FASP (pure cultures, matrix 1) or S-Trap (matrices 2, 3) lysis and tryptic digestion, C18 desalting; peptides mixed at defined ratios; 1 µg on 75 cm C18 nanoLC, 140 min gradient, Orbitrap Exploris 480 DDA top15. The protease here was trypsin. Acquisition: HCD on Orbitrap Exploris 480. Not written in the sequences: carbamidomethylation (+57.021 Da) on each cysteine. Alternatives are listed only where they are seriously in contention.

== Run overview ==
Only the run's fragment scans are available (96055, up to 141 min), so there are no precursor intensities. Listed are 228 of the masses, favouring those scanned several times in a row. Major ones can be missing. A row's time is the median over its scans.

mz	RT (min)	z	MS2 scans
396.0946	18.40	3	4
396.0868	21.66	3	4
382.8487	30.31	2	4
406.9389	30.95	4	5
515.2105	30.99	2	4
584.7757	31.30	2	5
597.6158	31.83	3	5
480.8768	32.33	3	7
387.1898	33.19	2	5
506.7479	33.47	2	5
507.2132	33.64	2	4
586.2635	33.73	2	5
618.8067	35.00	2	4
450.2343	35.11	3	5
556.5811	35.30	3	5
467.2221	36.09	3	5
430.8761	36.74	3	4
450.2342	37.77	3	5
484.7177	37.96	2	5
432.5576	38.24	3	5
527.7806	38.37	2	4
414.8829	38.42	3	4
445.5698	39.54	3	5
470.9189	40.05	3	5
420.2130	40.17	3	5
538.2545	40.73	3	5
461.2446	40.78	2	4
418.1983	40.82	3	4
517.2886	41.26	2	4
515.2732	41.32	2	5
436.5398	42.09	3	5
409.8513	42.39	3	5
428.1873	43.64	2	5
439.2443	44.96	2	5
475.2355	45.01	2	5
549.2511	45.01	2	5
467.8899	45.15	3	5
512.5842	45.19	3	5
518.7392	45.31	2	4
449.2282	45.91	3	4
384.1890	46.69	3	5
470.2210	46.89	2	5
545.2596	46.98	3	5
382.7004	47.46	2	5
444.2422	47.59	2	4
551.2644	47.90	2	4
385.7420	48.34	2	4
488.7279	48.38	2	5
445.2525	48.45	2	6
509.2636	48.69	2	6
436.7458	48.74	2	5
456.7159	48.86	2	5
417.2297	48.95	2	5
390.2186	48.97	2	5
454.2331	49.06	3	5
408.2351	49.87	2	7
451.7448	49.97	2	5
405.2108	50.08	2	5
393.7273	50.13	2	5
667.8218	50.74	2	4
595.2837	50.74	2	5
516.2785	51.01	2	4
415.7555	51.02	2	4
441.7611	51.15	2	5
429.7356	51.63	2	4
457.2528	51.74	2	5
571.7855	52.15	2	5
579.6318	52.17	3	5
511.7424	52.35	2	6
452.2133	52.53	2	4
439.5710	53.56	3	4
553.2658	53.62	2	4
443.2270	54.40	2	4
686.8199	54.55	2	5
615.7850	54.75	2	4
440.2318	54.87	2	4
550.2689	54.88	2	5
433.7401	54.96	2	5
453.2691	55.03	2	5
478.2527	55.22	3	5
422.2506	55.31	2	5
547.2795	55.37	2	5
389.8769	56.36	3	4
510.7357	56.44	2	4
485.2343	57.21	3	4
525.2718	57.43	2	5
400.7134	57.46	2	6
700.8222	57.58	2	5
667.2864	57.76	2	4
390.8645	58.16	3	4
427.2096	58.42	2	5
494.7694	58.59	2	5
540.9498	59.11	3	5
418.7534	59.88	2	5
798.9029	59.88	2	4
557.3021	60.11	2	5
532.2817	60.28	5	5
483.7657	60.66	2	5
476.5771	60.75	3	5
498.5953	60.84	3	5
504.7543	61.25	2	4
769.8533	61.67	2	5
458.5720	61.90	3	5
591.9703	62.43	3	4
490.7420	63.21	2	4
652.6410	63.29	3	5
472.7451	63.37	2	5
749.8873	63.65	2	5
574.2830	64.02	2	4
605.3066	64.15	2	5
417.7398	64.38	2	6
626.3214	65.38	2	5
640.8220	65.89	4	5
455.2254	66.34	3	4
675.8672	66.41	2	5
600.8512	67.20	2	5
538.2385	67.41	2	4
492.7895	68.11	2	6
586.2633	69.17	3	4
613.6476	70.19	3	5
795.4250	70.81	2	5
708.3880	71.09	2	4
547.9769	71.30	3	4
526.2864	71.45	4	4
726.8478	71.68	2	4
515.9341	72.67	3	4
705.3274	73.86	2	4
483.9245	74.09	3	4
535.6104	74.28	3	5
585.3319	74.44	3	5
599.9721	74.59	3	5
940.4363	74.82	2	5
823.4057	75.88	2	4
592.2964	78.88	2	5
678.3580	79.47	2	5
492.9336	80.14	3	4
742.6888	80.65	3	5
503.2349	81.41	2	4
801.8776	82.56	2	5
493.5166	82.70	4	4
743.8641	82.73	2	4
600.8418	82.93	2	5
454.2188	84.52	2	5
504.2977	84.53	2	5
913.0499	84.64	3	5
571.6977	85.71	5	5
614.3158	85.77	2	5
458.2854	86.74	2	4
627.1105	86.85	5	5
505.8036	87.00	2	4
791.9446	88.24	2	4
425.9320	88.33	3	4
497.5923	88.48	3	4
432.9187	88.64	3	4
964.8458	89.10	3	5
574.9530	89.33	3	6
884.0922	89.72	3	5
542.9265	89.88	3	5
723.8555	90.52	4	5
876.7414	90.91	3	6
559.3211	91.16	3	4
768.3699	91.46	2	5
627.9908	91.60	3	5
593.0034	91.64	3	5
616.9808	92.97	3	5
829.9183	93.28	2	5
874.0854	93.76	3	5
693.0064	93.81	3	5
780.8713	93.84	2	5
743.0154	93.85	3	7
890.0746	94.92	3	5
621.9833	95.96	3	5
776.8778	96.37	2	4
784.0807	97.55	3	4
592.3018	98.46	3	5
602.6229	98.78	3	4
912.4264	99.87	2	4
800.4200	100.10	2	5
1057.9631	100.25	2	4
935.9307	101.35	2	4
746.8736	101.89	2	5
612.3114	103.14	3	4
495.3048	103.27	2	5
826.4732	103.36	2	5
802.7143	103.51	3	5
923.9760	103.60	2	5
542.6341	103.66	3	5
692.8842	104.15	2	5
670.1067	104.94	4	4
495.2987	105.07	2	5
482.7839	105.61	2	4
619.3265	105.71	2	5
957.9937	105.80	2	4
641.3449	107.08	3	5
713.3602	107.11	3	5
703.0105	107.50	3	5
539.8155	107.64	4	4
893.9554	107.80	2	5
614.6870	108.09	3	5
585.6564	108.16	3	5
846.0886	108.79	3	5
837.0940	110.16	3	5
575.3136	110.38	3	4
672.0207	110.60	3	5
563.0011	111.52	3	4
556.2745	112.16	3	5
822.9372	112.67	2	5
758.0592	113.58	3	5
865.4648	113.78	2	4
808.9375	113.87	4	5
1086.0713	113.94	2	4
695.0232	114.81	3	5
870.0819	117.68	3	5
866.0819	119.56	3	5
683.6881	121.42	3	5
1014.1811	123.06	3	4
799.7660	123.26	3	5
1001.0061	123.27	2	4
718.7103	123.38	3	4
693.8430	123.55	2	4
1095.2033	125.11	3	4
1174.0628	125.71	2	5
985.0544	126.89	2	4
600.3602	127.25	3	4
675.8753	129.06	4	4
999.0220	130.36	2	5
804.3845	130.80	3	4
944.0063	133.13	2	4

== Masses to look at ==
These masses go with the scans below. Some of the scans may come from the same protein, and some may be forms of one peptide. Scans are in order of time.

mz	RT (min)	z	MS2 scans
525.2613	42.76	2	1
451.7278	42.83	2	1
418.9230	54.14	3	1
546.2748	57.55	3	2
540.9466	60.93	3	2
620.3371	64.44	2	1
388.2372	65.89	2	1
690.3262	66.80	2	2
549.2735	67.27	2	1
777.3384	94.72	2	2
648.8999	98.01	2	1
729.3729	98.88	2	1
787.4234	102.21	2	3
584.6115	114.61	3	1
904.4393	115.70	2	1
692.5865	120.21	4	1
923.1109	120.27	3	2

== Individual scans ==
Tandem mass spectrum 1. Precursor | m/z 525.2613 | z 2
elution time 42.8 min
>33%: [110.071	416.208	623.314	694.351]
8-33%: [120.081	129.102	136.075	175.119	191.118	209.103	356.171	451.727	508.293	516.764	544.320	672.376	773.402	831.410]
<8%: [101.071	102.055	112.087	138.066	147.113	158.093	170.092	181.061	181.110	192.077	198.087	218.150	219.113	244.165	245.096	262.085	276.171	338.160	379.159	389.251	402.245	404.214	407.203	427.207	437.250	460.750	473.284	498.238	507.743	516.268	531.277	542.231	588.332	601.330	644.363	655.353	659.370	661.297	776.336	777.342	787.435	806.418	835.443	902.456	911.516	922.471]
Candidate: FAHADAYVR
Match probability: 99%
Alternative assignments: none close
Protein: Methyltransferase type 12 domain-containing protein (RL2758, Q1MFM7, Rhizobium johnstonii)
Annotated peaks:
110.071,imm(H)
112.087,imm(R-NH3)
120.081,imm(F)
136.075,imm(Y)
158.093,y1-NH3
175.119,y1
181.110,int(AH-CO)
191.118,a2
209.103,int(AH)
219.113,b2
338.160,b3-H2O
356.171,b3
407.203,y7-H2O²⁺
416.208,y7²⁺
427.207,b4
437.250,y3
451.727,y8²⁺
542.231,b5
623.314,y5
694.351,y6
776.336,b7
831.410,y7
Likely also present: NM[+15.9949]QAALGEAK [z=2] - y1 147.113, y2 218.150, b2 262.085, y4 404.214, y6 588.332, y7 659.370, y8 787.435

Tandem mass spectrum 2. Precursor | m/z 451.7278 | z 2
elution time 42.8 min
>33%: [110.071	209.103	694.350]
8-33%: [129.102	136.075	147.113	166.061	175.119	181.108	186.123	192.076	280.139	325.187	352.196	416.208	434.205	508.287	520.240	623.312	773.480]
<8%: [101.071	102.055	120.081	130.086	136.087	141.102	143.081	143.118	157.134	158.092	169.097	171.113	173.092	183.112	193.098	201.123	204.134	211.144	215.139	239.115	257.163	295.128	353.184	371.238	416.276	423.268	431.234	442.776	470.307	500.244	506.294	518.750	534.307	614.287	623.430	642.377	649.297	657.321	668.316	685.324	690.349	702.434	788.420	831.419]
Compared with scan 1, the neutral mass is about 147.07 Da lighter. The peaks in common include scan 1's y1, y5, y6 and y7²⁺. Shifted by that mass: that scan's b3 to 209.103 (b2 here), b4 to 280.139 (b3 here).
Candidate: AHADAYVR
Match probability: 99%
Alternative assignments: none close
Protein: Methyltransferase type 12 domain-containing protein (RL2758, Q1MFM7, Rhizobium johnstonii)
Annotated peaks:
110.071,imm(H)
136.075,imm(Y)
158.092,y1-NH3
175.119,y1
181.108,a2
209.103,b2
257.163,y2-NH3
280.139,b3
416.208,y7²⁺
508.287,y4
623.312,y5
694.350,y6

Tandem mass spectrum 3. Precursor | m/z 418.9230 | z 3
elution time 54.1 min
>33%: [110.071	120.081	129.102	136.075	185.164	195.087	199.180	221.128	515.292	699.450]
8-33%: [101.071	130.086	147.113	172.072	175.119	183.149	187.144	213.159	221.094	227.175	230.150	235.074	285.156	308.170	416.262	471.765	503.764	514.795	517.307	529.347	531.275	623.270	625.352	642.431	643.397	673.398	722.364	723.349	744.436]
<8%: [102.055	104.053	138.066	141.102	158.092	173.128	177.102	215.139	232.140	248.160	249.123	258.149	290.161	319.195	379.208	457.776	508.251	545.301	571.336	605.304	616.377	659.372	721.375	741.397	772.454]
Candidate: LINGLTKPSVGR
Match probability: 99%
Alternative assignments: none close
Protein: ATP-binding component of ABC transporter (RL1004, Q1MKK4, Rhizobium johnstonii)
Annotated peaks:
158.092,y1-NH3
175.119,y1
199.180,a2
227.175,b2
232.140,y2
258.149,y5²⁺
285.156,int(ING)
457.776,y9²⁺
514.795,y10²⁺
515.292,y5
571.336,y11²⁺
744.436,y7
Likely also present: TFSM[+15.9949]IKPDATK [z=3] - y1 147.113, y2 248.160, b2 249.123, y3 319.195, y5 531.275, y6 659.372, y7 772.454

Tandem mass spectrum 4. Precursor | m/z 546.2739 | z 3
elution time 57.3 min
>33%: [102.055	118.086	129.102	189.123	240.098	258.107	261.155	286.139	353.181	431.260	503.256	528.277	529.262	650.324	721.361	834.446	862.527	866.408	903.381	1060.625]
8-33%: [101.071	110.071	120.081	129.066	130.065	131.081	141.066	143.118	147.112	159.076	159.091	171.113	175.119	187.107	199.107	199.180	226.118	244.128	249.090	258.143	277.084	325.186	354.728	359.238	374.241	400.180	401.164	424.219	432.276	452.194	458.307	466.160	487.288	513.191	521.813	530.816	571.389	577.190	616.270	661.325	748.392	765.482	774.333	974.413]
Candidate: M[+15.9949]EDGQPTPGHLVIAR
Match probability: 99%
Alternative assignments: none close
Protein: Methyltransferase type 12 domain-containing protein (RL2758, Q1MFM7, Rhizobium johnstonii)
Annotated peaks:
101.071,imm(Q)
102.055,imm(E)
110.071,imm(H)
175.119,y1
249.090,a2
277.084,b2
354.728,y6²⁺
359.238,y3
458.307,y4
513.191,b5-CH4SO
521.813,y10-H2O²⁺
530.816,y10²⁺
571.389,y5
577.190,b5
765.482,y7
862.527,y8
1060.625,y10

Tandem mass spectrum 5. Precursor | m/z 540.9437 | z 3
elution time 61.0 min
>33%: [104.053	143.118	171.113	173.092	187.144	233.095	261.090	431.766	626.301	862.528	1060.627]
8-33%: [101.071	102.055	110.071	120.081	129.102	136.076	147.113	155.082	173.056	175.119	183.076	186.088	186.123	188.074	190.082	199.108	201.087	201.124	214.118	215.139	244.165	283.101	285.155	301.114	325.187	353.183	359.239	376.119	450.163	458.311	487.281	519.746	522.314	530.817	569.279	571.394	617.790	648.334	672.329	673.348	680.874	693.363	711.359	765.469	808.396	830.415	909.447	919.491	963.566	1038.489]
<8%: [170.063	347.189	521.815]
Against scan 4, the neutral mass is about 15.99 Da lighter. The peaks in common include scan 4's y1, y3, y4, y5, y7, y8, y10 and y10²⁺. Shifted by that mass: that scan's b2 to 261.090.
Candidate: MEDGQPTPGHLVIAR
Match probability: 99%
Alternative assignments: none close
Protein: Methyltransferase type 12 domain-containing protein (RL2758, Q1MFM7, Rhizobium johnstonii)
Annotated peaks:
101.071,imm(Q)
102.055,imm(E)
104.053,imm(M)
110.071,imm(H)
175.119,y1
233.095,a2
261.090,b2
301.114,int(DGQ)
353.183,int(PTPG)
359.239,y3
376.119,b3
431.766,y8²⁺
458.311,y4
521.815,y10-H2O²⁺
522.314,y10-H2O²⁺ iso1
530.817,y10²⁺
571.394,y5
680.874,y13²⁺
765.469,y7
862.528,y8
963.566,y9
1060.627,y10

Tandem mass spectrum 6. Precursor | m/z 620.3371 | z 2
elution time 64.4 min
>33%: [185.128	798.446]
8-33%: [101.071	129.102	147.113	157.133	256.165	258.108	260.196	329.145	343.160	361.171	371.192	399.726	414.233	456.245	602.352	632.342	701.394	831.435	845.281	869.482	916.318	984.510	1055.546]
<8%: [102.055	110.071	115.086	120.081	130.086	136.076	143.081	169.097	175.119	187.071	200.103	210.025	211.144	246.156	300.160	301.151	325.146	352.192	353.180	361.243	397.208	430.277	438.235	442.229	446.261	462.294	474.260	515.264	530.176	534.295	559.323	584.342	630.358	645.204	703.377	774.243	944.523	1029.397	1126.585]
Candidate: LAADAPAAEAIAR
Match probability: 99%
Alternative assignments: none close
Protein: ATP-binding component of ABC transporter (RL1004, Q1MKK4, Rhizobium johnstonii)
Annotated peaks:
102.055,imm(E)
115.086,int(AA-CO)
143.081,int(AA)
157.133,a2
169.097,int(AP)
175.119,y1
185.128,b2
187.071,int(AD)
246.156,y2
256.165,b3
258.108,int(AAD)
329.145,int(AADA)
343.160,int(AAEA)
353.180,b4-H2O
371.192,b4
399.726,y8²⁺
414.233,a5
430.277,y4
442.229,b5
559.323,y5
630.358,y6
701.394,y7
798.446,y8
869.482,y9
984.510,y10
1055.546,y11
1126.585,y12

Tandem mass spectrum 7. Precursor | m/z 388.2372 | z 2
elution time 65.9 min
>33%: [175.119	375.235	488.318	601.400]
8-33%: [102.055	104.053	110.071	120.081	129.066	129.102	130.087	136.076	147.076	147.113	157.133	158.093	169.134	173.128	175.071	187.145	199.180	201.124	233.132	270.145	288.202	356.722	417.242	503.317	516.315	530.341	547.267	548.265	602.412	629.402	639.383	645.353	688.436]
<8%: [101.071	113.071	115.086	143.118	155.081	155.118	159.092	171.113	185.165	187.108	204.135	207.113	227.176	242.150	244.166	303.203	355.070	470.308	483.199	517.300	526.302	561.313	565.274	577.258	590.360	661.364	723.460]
Candidate: SSILSLR
Match probability: 80%
Alternative assignments: SSLISLR - 5%; SSLLSIR - 5%
These differ only by I and L, which have the same mass.
Protein: Aspartate aminotransferase (aspC, Q1MAS9, Rhizobium johnstonii)
Annotated peaks (first sequence):
147.076,a2
158.093,y1-NH3
175.071,b2
175.119,y1
270.145,b3-H2O
288.202,y2
375.235,y3
470.308,y4-H2O
488.318,y4
601.400,y5
688.436,y6

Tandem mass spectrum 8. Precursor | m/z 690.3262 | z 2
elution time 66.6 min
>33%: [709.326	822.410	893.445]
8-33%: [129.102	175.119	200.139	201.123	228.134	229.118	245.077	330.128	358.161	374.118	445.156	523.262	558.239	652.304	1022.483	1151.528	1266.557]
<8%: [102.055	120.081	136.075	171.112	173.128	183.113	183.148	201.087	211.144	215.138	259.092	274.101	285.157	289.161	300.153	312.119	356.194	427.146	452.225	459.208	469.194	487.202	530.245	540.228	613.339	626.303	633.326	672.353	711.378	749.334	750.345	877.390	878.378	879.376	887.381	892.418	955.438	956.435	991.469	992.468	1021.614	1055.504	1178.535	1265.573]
Candidate: IDEEALGEAYNR
Match probability: 99%
Alternative assignments: none close
Protein: Methyltransferase type 12 domain-containing protein (RL2758, Q1MFM7, Rhizobium johnstonii)
Annotated peaks:
102.055,imm(E)
136.075,imm(Y)
171.112,int(LG)
175.119,y1
201.087,int(EA)
201.123,a2
229.118,b2
245.077,int(DE)
259.092,int(EE)
289.161,y2
300.153,int(LGE)
312.119,int(EEA-H2O)
330.128,int(EEA)
358.161,b3
374.118,int(DEE)
445.156,int(DEEA)
452.225,y3
459.208,a4
469.194,b4-H2O
487.202,b4
523.262,y4
530.245,a5
540.228,b5-H2O
558.239,b5
652.304,y5
709.326,y6
822.410,y7
893.445,y8
1022.483,y9
1151.528,y10
1266.557,y11

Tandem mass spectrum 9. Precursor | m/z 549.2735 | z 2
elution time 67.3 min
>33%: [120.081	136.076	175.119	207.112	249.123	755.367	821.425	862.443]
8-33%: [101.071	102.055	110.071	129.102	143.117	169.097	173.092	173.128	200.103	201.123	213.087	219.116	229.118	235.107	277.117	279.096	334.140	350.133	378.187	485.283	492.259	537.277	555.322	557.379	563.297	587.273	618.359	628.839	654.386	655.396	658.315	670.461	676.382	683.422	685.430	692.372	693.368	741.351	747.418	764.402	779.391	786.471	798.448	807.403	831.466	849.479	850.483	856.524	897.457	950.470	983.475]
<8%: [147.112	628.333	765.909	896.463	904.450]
Candidate: FEGAGVSFGAR
Match probability: 99%
Alternative assignments: none close
Protein: ATP-binding component of ABC transporter (RL1004, Q1MKK4, Rhizobium johnstonii)
Annotated peaks:
102.055,imm(E)
120.081,imm(F)
175.119,y1
249.123,a2
277.117,b2
334.140,b3
537.277,y5
693.368,y7
764.402,y8
821.425,y9
950.470,y10
Likely also present: AYDALM[+15.9949]QIR [z=2] - b2 235.107, b3 350.133, y4 563.297, y5 676.382, y6 747.418, y7 862.443

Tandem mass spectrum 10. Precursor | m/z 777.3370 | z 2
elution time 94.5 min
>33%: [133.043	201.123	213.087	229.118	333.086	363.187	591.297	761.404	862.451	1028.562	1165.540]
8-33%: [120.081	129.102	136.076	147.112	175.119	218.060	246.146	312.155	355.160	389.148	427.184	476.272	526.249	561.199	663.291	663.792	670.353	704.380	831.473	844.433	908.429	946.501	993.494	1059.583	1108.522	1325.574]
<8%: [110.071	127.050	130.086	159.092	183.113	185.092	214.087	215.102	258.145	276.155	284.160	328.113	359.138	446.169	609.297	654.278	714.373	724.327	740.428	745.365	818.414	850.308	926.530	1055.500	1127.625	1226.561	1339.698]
Candidate: DLCGDMTGIDISEK
Match probability: 90%
Alternative assignments: none close
Protein: Methyltransferase type 12 domain-containing protein (RL2758, Q1MFM7, Rhizobium johnstonii)
Annotated peaks:
129.102,y1-H2O
130.086,y1-NH3
133.043,imm(C(cam))
147.112,y1
201.123,a2
218.060,int(CG)
229.118,b2
258.145,y2-H2O
276.155,y2
333.086,int(CGD)
363.187,y3
389.148,b3
446.169,b4
476.272,y4
561.199,b5
591.297,y5
654.278,y12-H2O²⁺
663.291,y12²⁺
663.792,y12²⁺ iso1
704.380,y6
761.404,y7
844.433,y8-H2O
850.308,b8
862.451,y8
993.494,y9
1108.522,y10
1165.540,y11
1325.574,y12
Likely also present: VDPDVPIEDVAGTVK [z=2] - b2 215.102, b3 312.155, b4 427.184, b5 526.249, y10 1028.562, y11 1127.625

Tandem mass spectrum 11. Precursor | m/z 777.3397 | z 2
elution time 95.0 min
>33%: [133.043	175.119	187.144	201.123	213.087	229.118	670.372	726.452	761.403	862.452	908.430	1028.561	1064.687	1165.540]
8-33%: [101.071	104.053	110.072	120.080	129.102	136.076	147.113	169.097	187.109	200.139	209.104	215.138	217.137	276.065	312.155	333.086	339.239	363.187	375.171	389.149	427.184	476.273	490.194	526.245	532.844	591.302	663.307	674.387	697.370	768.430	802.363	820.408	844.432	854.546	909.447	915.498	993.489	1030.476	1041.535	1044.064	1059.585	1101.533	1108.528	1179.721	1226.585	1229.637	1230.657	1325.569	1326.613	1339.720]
The same precursor as scan 10 and at about the same time. Shared peaks include scan 10's y4, y5, y7, y8, y9, y10, y11 and y12.
Candidate: DLCGDMTGIDISEK
Match probability: 90%
Alternative assignments: none close
Protein: Methyltransferase type 12 domain-containing protein (RL2758, Q1MFM7, Rhizobium johnstonii)
Annotated peaks:
104.053,imm(M)
129.102,y1-H2O
133.043,imm(C(cam))
147.113,y1
201.123,a2
229.118,b2
333.086,int(CGD)
363.187,y3
389.149,b3
476.273,y4
591.302,y5
761.403,y7
844.432,y8-H2O
862.452,y8
993.489,y9
1108.528,y10
1165.540,y11
1325.569,y12

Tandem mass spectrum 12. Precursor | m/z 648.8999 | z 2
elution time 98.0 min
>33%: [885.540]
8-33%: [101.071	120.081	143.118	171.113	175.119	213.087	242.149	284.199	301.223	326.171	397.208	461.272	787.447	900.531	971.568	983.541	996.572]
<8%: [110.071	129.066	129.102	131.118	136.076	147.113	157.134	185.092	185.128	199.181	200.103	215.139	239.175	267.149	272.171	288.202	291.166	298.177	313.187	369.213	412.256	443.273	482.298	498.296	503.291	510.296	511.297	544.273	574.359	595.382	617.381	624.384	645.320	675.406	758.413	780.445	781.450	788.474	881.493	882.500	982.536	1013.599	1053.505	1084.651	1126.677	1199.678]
Candidate: VALQPLTLGISGK
Match probability: 99%
Alternative assignments: none close
Protein: ATP-binding component of ABC transporter (RL1004, Q1MKK4, Rhizobium johnstonii)
Annotated peaks:
101.071,imm(Q)
129.102,y1-H2O
143.118,a2
147.113,y1
171.113,b2
284.199,b3
291.166,y3
313.187,int(ALQ)
412.256,b4
443.273,y9²⁺
461.272,y5
482.298,int(PLTLG)
498.296,y10-H2O²⁺
574.359,y6
595.382,int(PLTLGI)
675.406,y7
885.540,y9
996.572,y10-NH3
1013.599,y10
1126.677,y11

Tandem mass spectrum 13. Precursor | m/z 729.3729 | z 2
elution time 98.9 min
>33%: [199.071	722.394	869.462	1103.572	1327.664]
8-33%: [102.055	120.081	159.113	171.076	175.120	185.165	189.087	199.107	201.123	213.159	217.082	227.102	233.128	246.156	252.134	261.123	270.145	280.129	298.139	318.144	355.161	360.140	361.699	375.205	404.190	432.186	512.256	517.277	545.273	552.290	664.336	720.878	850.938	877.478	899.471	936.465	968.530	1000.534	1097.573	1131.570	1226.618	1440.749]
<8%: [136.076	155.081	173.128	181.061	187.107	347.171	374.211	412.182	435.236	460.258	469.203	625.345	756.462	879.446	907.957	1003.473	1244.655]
Candidate: TVLEDPALAADWR as its M+1 isotope
Match probability: 30%
Alternative assignments: TGPAGGESKDALQAR - 20%
More than one peptide fits the precursor and some of the fragments.
Protein: Aspartate aminotransferase (aspC, Q1MAS9, Rhizobium johnstonii), if the peptide is right
Annotated peaks (first sequence):
102.055,imm(E)
173.128,a2
175.120,y1
201.123,b2
899.471,y8

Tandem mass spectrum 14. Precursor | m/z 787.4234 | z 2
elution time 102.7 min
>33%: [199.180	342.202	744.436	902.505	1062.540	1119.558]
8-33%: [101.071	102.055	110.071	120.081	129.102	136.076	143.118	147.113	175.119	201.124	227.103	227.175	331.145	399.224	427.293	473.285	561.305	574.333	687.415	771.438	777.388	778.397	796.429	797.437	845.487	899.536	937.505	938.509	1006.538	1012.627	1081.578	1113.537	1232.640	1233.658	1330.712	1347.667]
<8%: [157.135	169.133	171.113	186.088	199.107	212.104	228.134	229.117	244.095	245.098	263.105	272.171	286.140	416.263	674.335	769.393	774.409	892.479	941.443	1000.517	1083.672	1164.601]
Candidate: LLDLGCGTGLTGGALR
Match probability: 99%
Alternative assignments: none close
Protein: Methyltransferase type 12 domain-containing protein (RL2758, Q1MFM7, Rhizobium johnstonii)
Annotated peaks:
143.118,int(LG-CO)
171.113,int(LG)
175.119,y1
186.088,int(GGA)
199.180,a2
201.124,int(LD-CO)
227.175,b2
229.117,int(LD)
286.140,int(DLG)
331.145,int(LGC)
342.202,b3
399.224,int(LDLG)
416.263,y4
473.285,y5
574.333,y6
674.335,y14²⁺
687.415,y7
744.436,y8
845.487,y9
902.505,y10
1000.517,b10
1062.540,y11
1119.558,y12
1232.640,y13
1347.667,y14

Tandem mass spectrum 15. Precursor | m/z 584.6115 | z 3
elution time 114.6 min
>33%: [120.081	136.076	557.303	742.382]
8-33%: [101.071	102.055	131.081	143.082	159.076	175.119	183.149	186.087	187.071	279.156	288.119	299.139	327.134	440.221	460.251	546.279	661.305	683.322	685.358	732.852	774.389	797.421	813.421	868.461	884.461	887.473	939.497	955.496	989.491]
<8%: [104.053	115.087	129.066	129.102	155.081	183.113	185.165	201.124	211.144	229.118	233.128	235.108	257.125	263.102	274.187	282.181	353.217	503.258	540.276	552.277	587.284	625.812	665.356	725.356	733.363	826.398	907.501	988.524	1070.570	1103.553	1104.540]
Candidate: TGEVDFDTLLDHFSR
Match probability: 99%
Alternative assignments: none close
Protein: Aspartate aminotransferase (aspC, Q1MAS9, Rhizobium johnstonii)
Annotated peaks:
102.055,imm(E)
120.081,imm(F)
131.081,a2
159.076,b2
175.119,y1
288.119,b3
546.279,y4
552.277,y9²⁺
625.812,y10²⁺
661.305,y5
683.322,y11²⁺
732.852,y12²⁺
774.389,y6
887.473,y7
988.524,y8
1103.553,y9
Likely also present: YYLFPLAAAGQPGVER [z=3] - b2 327.134, b3 440.221, y4 460.251, y5 557.303, b4 587.284, y6 685.358, y7 742.382, b6 797.421, y8 813.421, b7 868.461, y9 884.461, b8 939.497, y10 955.496

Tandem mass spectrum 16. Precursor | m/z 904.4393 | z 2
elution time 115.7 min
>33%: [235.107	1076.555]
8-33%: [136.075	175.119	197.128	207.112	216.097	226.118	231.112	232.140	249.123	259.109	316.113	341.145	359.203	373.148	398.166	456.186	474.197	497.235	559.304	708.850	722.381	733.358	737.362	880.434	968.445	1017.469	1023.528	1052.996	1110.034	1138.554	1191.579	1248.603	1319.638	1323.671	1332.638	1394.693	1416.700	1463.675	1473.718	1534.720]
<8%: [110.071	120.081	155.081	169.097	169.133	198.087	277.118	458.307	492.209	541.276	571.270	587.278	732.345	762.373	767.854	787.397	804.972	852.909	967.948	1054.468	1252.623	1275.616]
Candidate: AYVGPAGDPVFCDLIGR as its M+1 isotope
Match probability: 90%
Alternative assignments: none close
Protein: Aspartate aminotransferase (aspC, Q1MAS9, Rhizobium johnstonii)
Annotated peaks:
120.081,imm(F)
136.075,imm(Y)
155.081,int(GP)
169.097,int(PA)
169.133,int(PV-CO)
175.119,y1
197.128,int(PV)
207.112,a2
226.118,int(GPA)
232.140,y2
235.107,b2
341.145,int(PAGD)
458.307,y4
541.276,b6-H2O
708.850,y13²⁺
733.358,y6
737.362,y14²⁺
880.434,y7
1076.555,y9
1191.579,y10
1248.603,y11
1319.638,y12
1416.700,y13
1473.718,y14

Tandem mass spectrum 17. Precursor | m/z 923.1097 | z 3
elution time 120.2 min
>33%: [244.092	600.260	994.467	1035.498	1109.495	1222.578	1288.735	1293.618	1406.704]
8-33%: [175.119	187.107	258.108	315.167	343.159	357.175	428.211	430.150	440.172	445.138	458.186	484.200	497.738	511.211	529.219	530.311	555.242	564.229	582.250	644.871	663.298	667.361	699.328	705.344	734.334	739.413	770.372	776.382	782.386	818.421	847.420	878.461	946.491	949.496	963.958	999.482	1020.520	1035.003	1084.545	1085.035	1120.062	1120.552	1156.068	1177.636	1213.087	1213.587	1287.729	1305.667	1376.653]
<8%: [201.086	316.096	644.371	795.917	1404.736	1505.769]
Candidate: AGDVDAAVAAYEEVLALDPDDHGGAAVR
Match probability: 50%
Alternative assignments: AGDVDAAVAAYEEVLAIDPDDHGGAAVR - 50%
These differ only by I and L, which have the same mass.
Protein: Methyltransferase type 12 domain-containing protein (RL2758, Q1MFM7, Rhizobium johnstonii)
Annotated peaks (first sequence):
175.119,y1
244.092,b3
258.108,int(DAA)
315.167,a4
343.159,b4
357.175,int(VDAA)
440.172,b5-H2O
458.186,b5
497.738,y10²⁺
511.211,b6-H2O
529.219,b6
530.311,y6
555.242,y11²⁺
582.250,b7-H2O
600.260,b7
667.361,y7
699.328,b8
770.372,b9
782.386,y8
963.958,y18²⁺
994.467,y10
999.482,y19²⁺
1035.003,y20²⁺
1035.498,y20²⁺ iso1
1084.545,y21²⁺
1109.495,y11
1120.062,y22²⁺
1213.087,y24²⁺
1213.587,y24²⁺ iso1
1222.578,y12
1293.618,y13
1406.704,y14
1505.769,y15

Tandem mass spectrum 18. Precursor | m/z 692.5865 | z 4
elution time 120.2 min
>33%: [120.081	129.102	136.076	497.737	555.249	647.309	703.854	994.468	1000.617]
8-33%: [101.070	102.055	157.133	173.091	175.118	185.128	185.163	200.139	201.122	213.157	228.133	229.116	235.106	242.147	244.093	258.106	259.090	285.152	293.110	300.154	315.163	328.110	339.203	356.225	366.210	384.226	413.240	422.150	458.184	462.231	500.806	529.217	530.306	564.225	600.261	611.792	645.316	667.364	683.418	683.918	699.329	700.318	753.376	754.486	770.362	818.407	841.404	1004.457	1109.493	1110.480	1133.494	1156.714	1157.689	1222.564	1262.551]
Candidate: AGDVDAAVAAYEEVLALDPDDHGGAAVR
Match probability: 50%
Alternative assignments: AGDVDAAVAAYEEVLAIDPDDHGGAAVR - 50%
These differ only by I and L, which have the same mass.
Protein: Methyltransferase type 12 domain-containing protein (RL2758, Q1MFM7, Rhizobium johnstonii)
Annotated peaks (first sequence):
101.070,a2
102.055,imm(E)
136.076,imm(Y)
157.133,int(LA-CO)
175.118,y1
185.128,int(LA)
185.163,int(VL-CO)
201.122,int(EV-CO)
213.157,int(VL)
229.116,int(EV)
235.106,int(AY)
242.147,int(AAV)
244.093,b3
258.106,int(DAA)
259.090,int(EE)
293.110,int(YE)
300.154,int(ALD)
328.110,int(DPD)
413.240,int(EVLA)
458.184,b5
497.737,y10²⁺
529.217,b6
530.306,y6
555.249,y11²⁺
600.261,b7
611.792,y12²⁺
647.309,y13²⁺
667.364,y7
699.329,b8
703.854,y14²⁺
753.376,y15²⁺
770.362,b9
841.404,b10
994.468,y10
1004.457,b11
1109.493,y11
1133.494,b12
1222.564,y12
1262.551,b13

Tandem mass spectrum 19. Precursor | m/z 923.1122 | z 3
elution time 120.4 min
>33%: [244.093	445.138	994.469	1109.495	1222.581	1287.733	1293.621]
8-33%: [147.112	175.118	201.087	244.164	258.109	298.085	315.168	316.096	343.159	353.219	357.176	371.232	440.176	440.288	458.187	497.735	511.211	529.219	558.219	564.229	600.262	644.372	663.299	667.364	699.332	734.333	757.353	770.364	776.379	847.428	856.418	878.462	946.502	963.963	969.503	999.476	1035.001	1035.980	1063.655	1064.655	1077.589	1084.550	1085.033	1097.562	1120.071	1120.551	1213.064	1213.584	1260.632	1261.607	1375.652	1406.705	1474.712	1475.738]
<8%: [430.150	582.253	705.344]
Candidate: AGDVDAAVAAYEEVLALDPDDHGGAAVR
Match probability: 50%
Alternative assignments: AGDVDAAVAAYEEVLAIDPDDHGGAAVR - 50%
These differ only by I and L, which have the same mass.
Protein: Methyltransferase type 12 domain-containing protein (RL2758, Q1MFM7, Rhizobium johnstonii)
Annotated peaks (first sequence):
175.118,y1
244.093,b3
258.109,int(DAA)
315.168,a4
343.159,b4
357.176,int(VDAA)
440.176,b5-H2O
458.187,b5
497.735,y10²⁺
511.211,b6-H2O
529.219,b6
582.253,b7-H2O
600.262,b7
667.364,y7
699.332,b8
770.364,b9
963.963,y18²⁺
994.469,y10
999.476,y19²⁺
1035.001,y20²⁺
1084.550,y21²⁺
1109.495,y11
1222.581,y12
1293.621,y13
1406.705,y14
1474.712,b15
Likely also present: VGLTVDYQIVDNFYAK [z=2] - y1 147.112, b4 371.232, y6 757.353, y7 856.418, y8 969.503, y9 1097.562, y10 1260.632, y11 1375.652

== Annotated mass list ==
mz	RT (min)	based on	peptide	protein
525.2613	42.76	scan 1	FAHADAYVR	Methyltransferase type 12 domain-containing protein (Q1MFM7)
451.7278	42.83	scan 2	AHADAYVR	Methyltransferase type 12 domain-containing protein (Q1MFM7)
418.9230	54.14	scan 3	LINGLTKPSVGR	ATP-binding component of ABC transporter (Q1MKK4)
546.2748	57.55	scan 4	M[+15.9949]EDGQPTPGHLVIAR	Methyltransferase type 12 domain-containing protein (Q1MFM7)
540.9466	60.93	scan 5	MEDGQPTPGHLVIAR	Methyltransferase type 12 domain-containing protein (Q1MFM7)
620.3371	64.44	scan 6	LAADAPAAEAIAR	ATP-binding component of ABC transporter (Q1MKK4)
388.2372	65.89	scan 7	SSILSLR (I or L uncertain)	aspC
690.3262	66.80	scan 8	IDEEALGEAYNR	Methyltransferase type 12 domain-containing protein (Q1MFM7)
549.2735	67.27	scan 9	FEGAGVSFGAR	ATP-binding component of ABC transporter (Q1MKK4)
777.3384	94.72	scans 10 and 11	DLCGDMTGIDISEK	Methyltransferase type 12 domain-containing protein (Q1MFM7)
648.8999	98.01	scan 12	VALQPLTLGISGK	ATP-binding component of ABC transporter (Q1MKK4)
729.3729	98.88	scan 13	TVLEDPALAADWR as its M+1 isotope (only a guess)	aspC, if the peptide is right
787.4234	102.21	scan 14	LLDLGCGTGLTGGALR	Methyltransferase type 12 domain-containing protein (Q1MFM7)
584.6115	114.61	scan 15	TGEVDFDTLLDHFSR	aspC
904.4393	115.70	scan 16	AYVGPAGDPVFCDLIGR as its M+1 isotope	aspC
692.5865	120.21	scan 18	AGDVDAAVAAYEEVLALDPDDHGGAAVR (I or L uncertain)	Methyltransferase type 12 domain-containing protein (Q1MFM7)
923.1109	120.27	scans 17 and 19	AGDVDAAVAAYEEVLALDPDDHGGAAVR (I or L uncertain)	Methyltransferase type 12 domain-containing protein (Q1MFM7)

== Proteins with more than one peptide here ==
- Scans 1, 2, 4, 5, 8, 10, 11, 14, 17, 18 and 19: 7 peptides of Methyltransferase type 12 domain-containing protein (RL2758, Q1MFM7, Rhizobium johnstonii). These scans cover residues 15-26, 33-60, 120-149, 237-245 and 265-279 of its 282 residues.
- Scans 3, 6, 9 and 12: 4 peptides of ATP-binding component of ABC transporter (RL1004, Q1MKK4, Rhizobium johnstonii). These scans cover residues 10-33, 51-62 and 211-223 of its 229 residues.
- Scans 7, 15 and 16: 3 peptides of Aspartate aminotransferase (aspC, Q1MAS9, Rhizobium johnstonii). These scans cover residues 64-80, 151-165 and 313-319 of its 396 residues. Scan 13 may belong here too.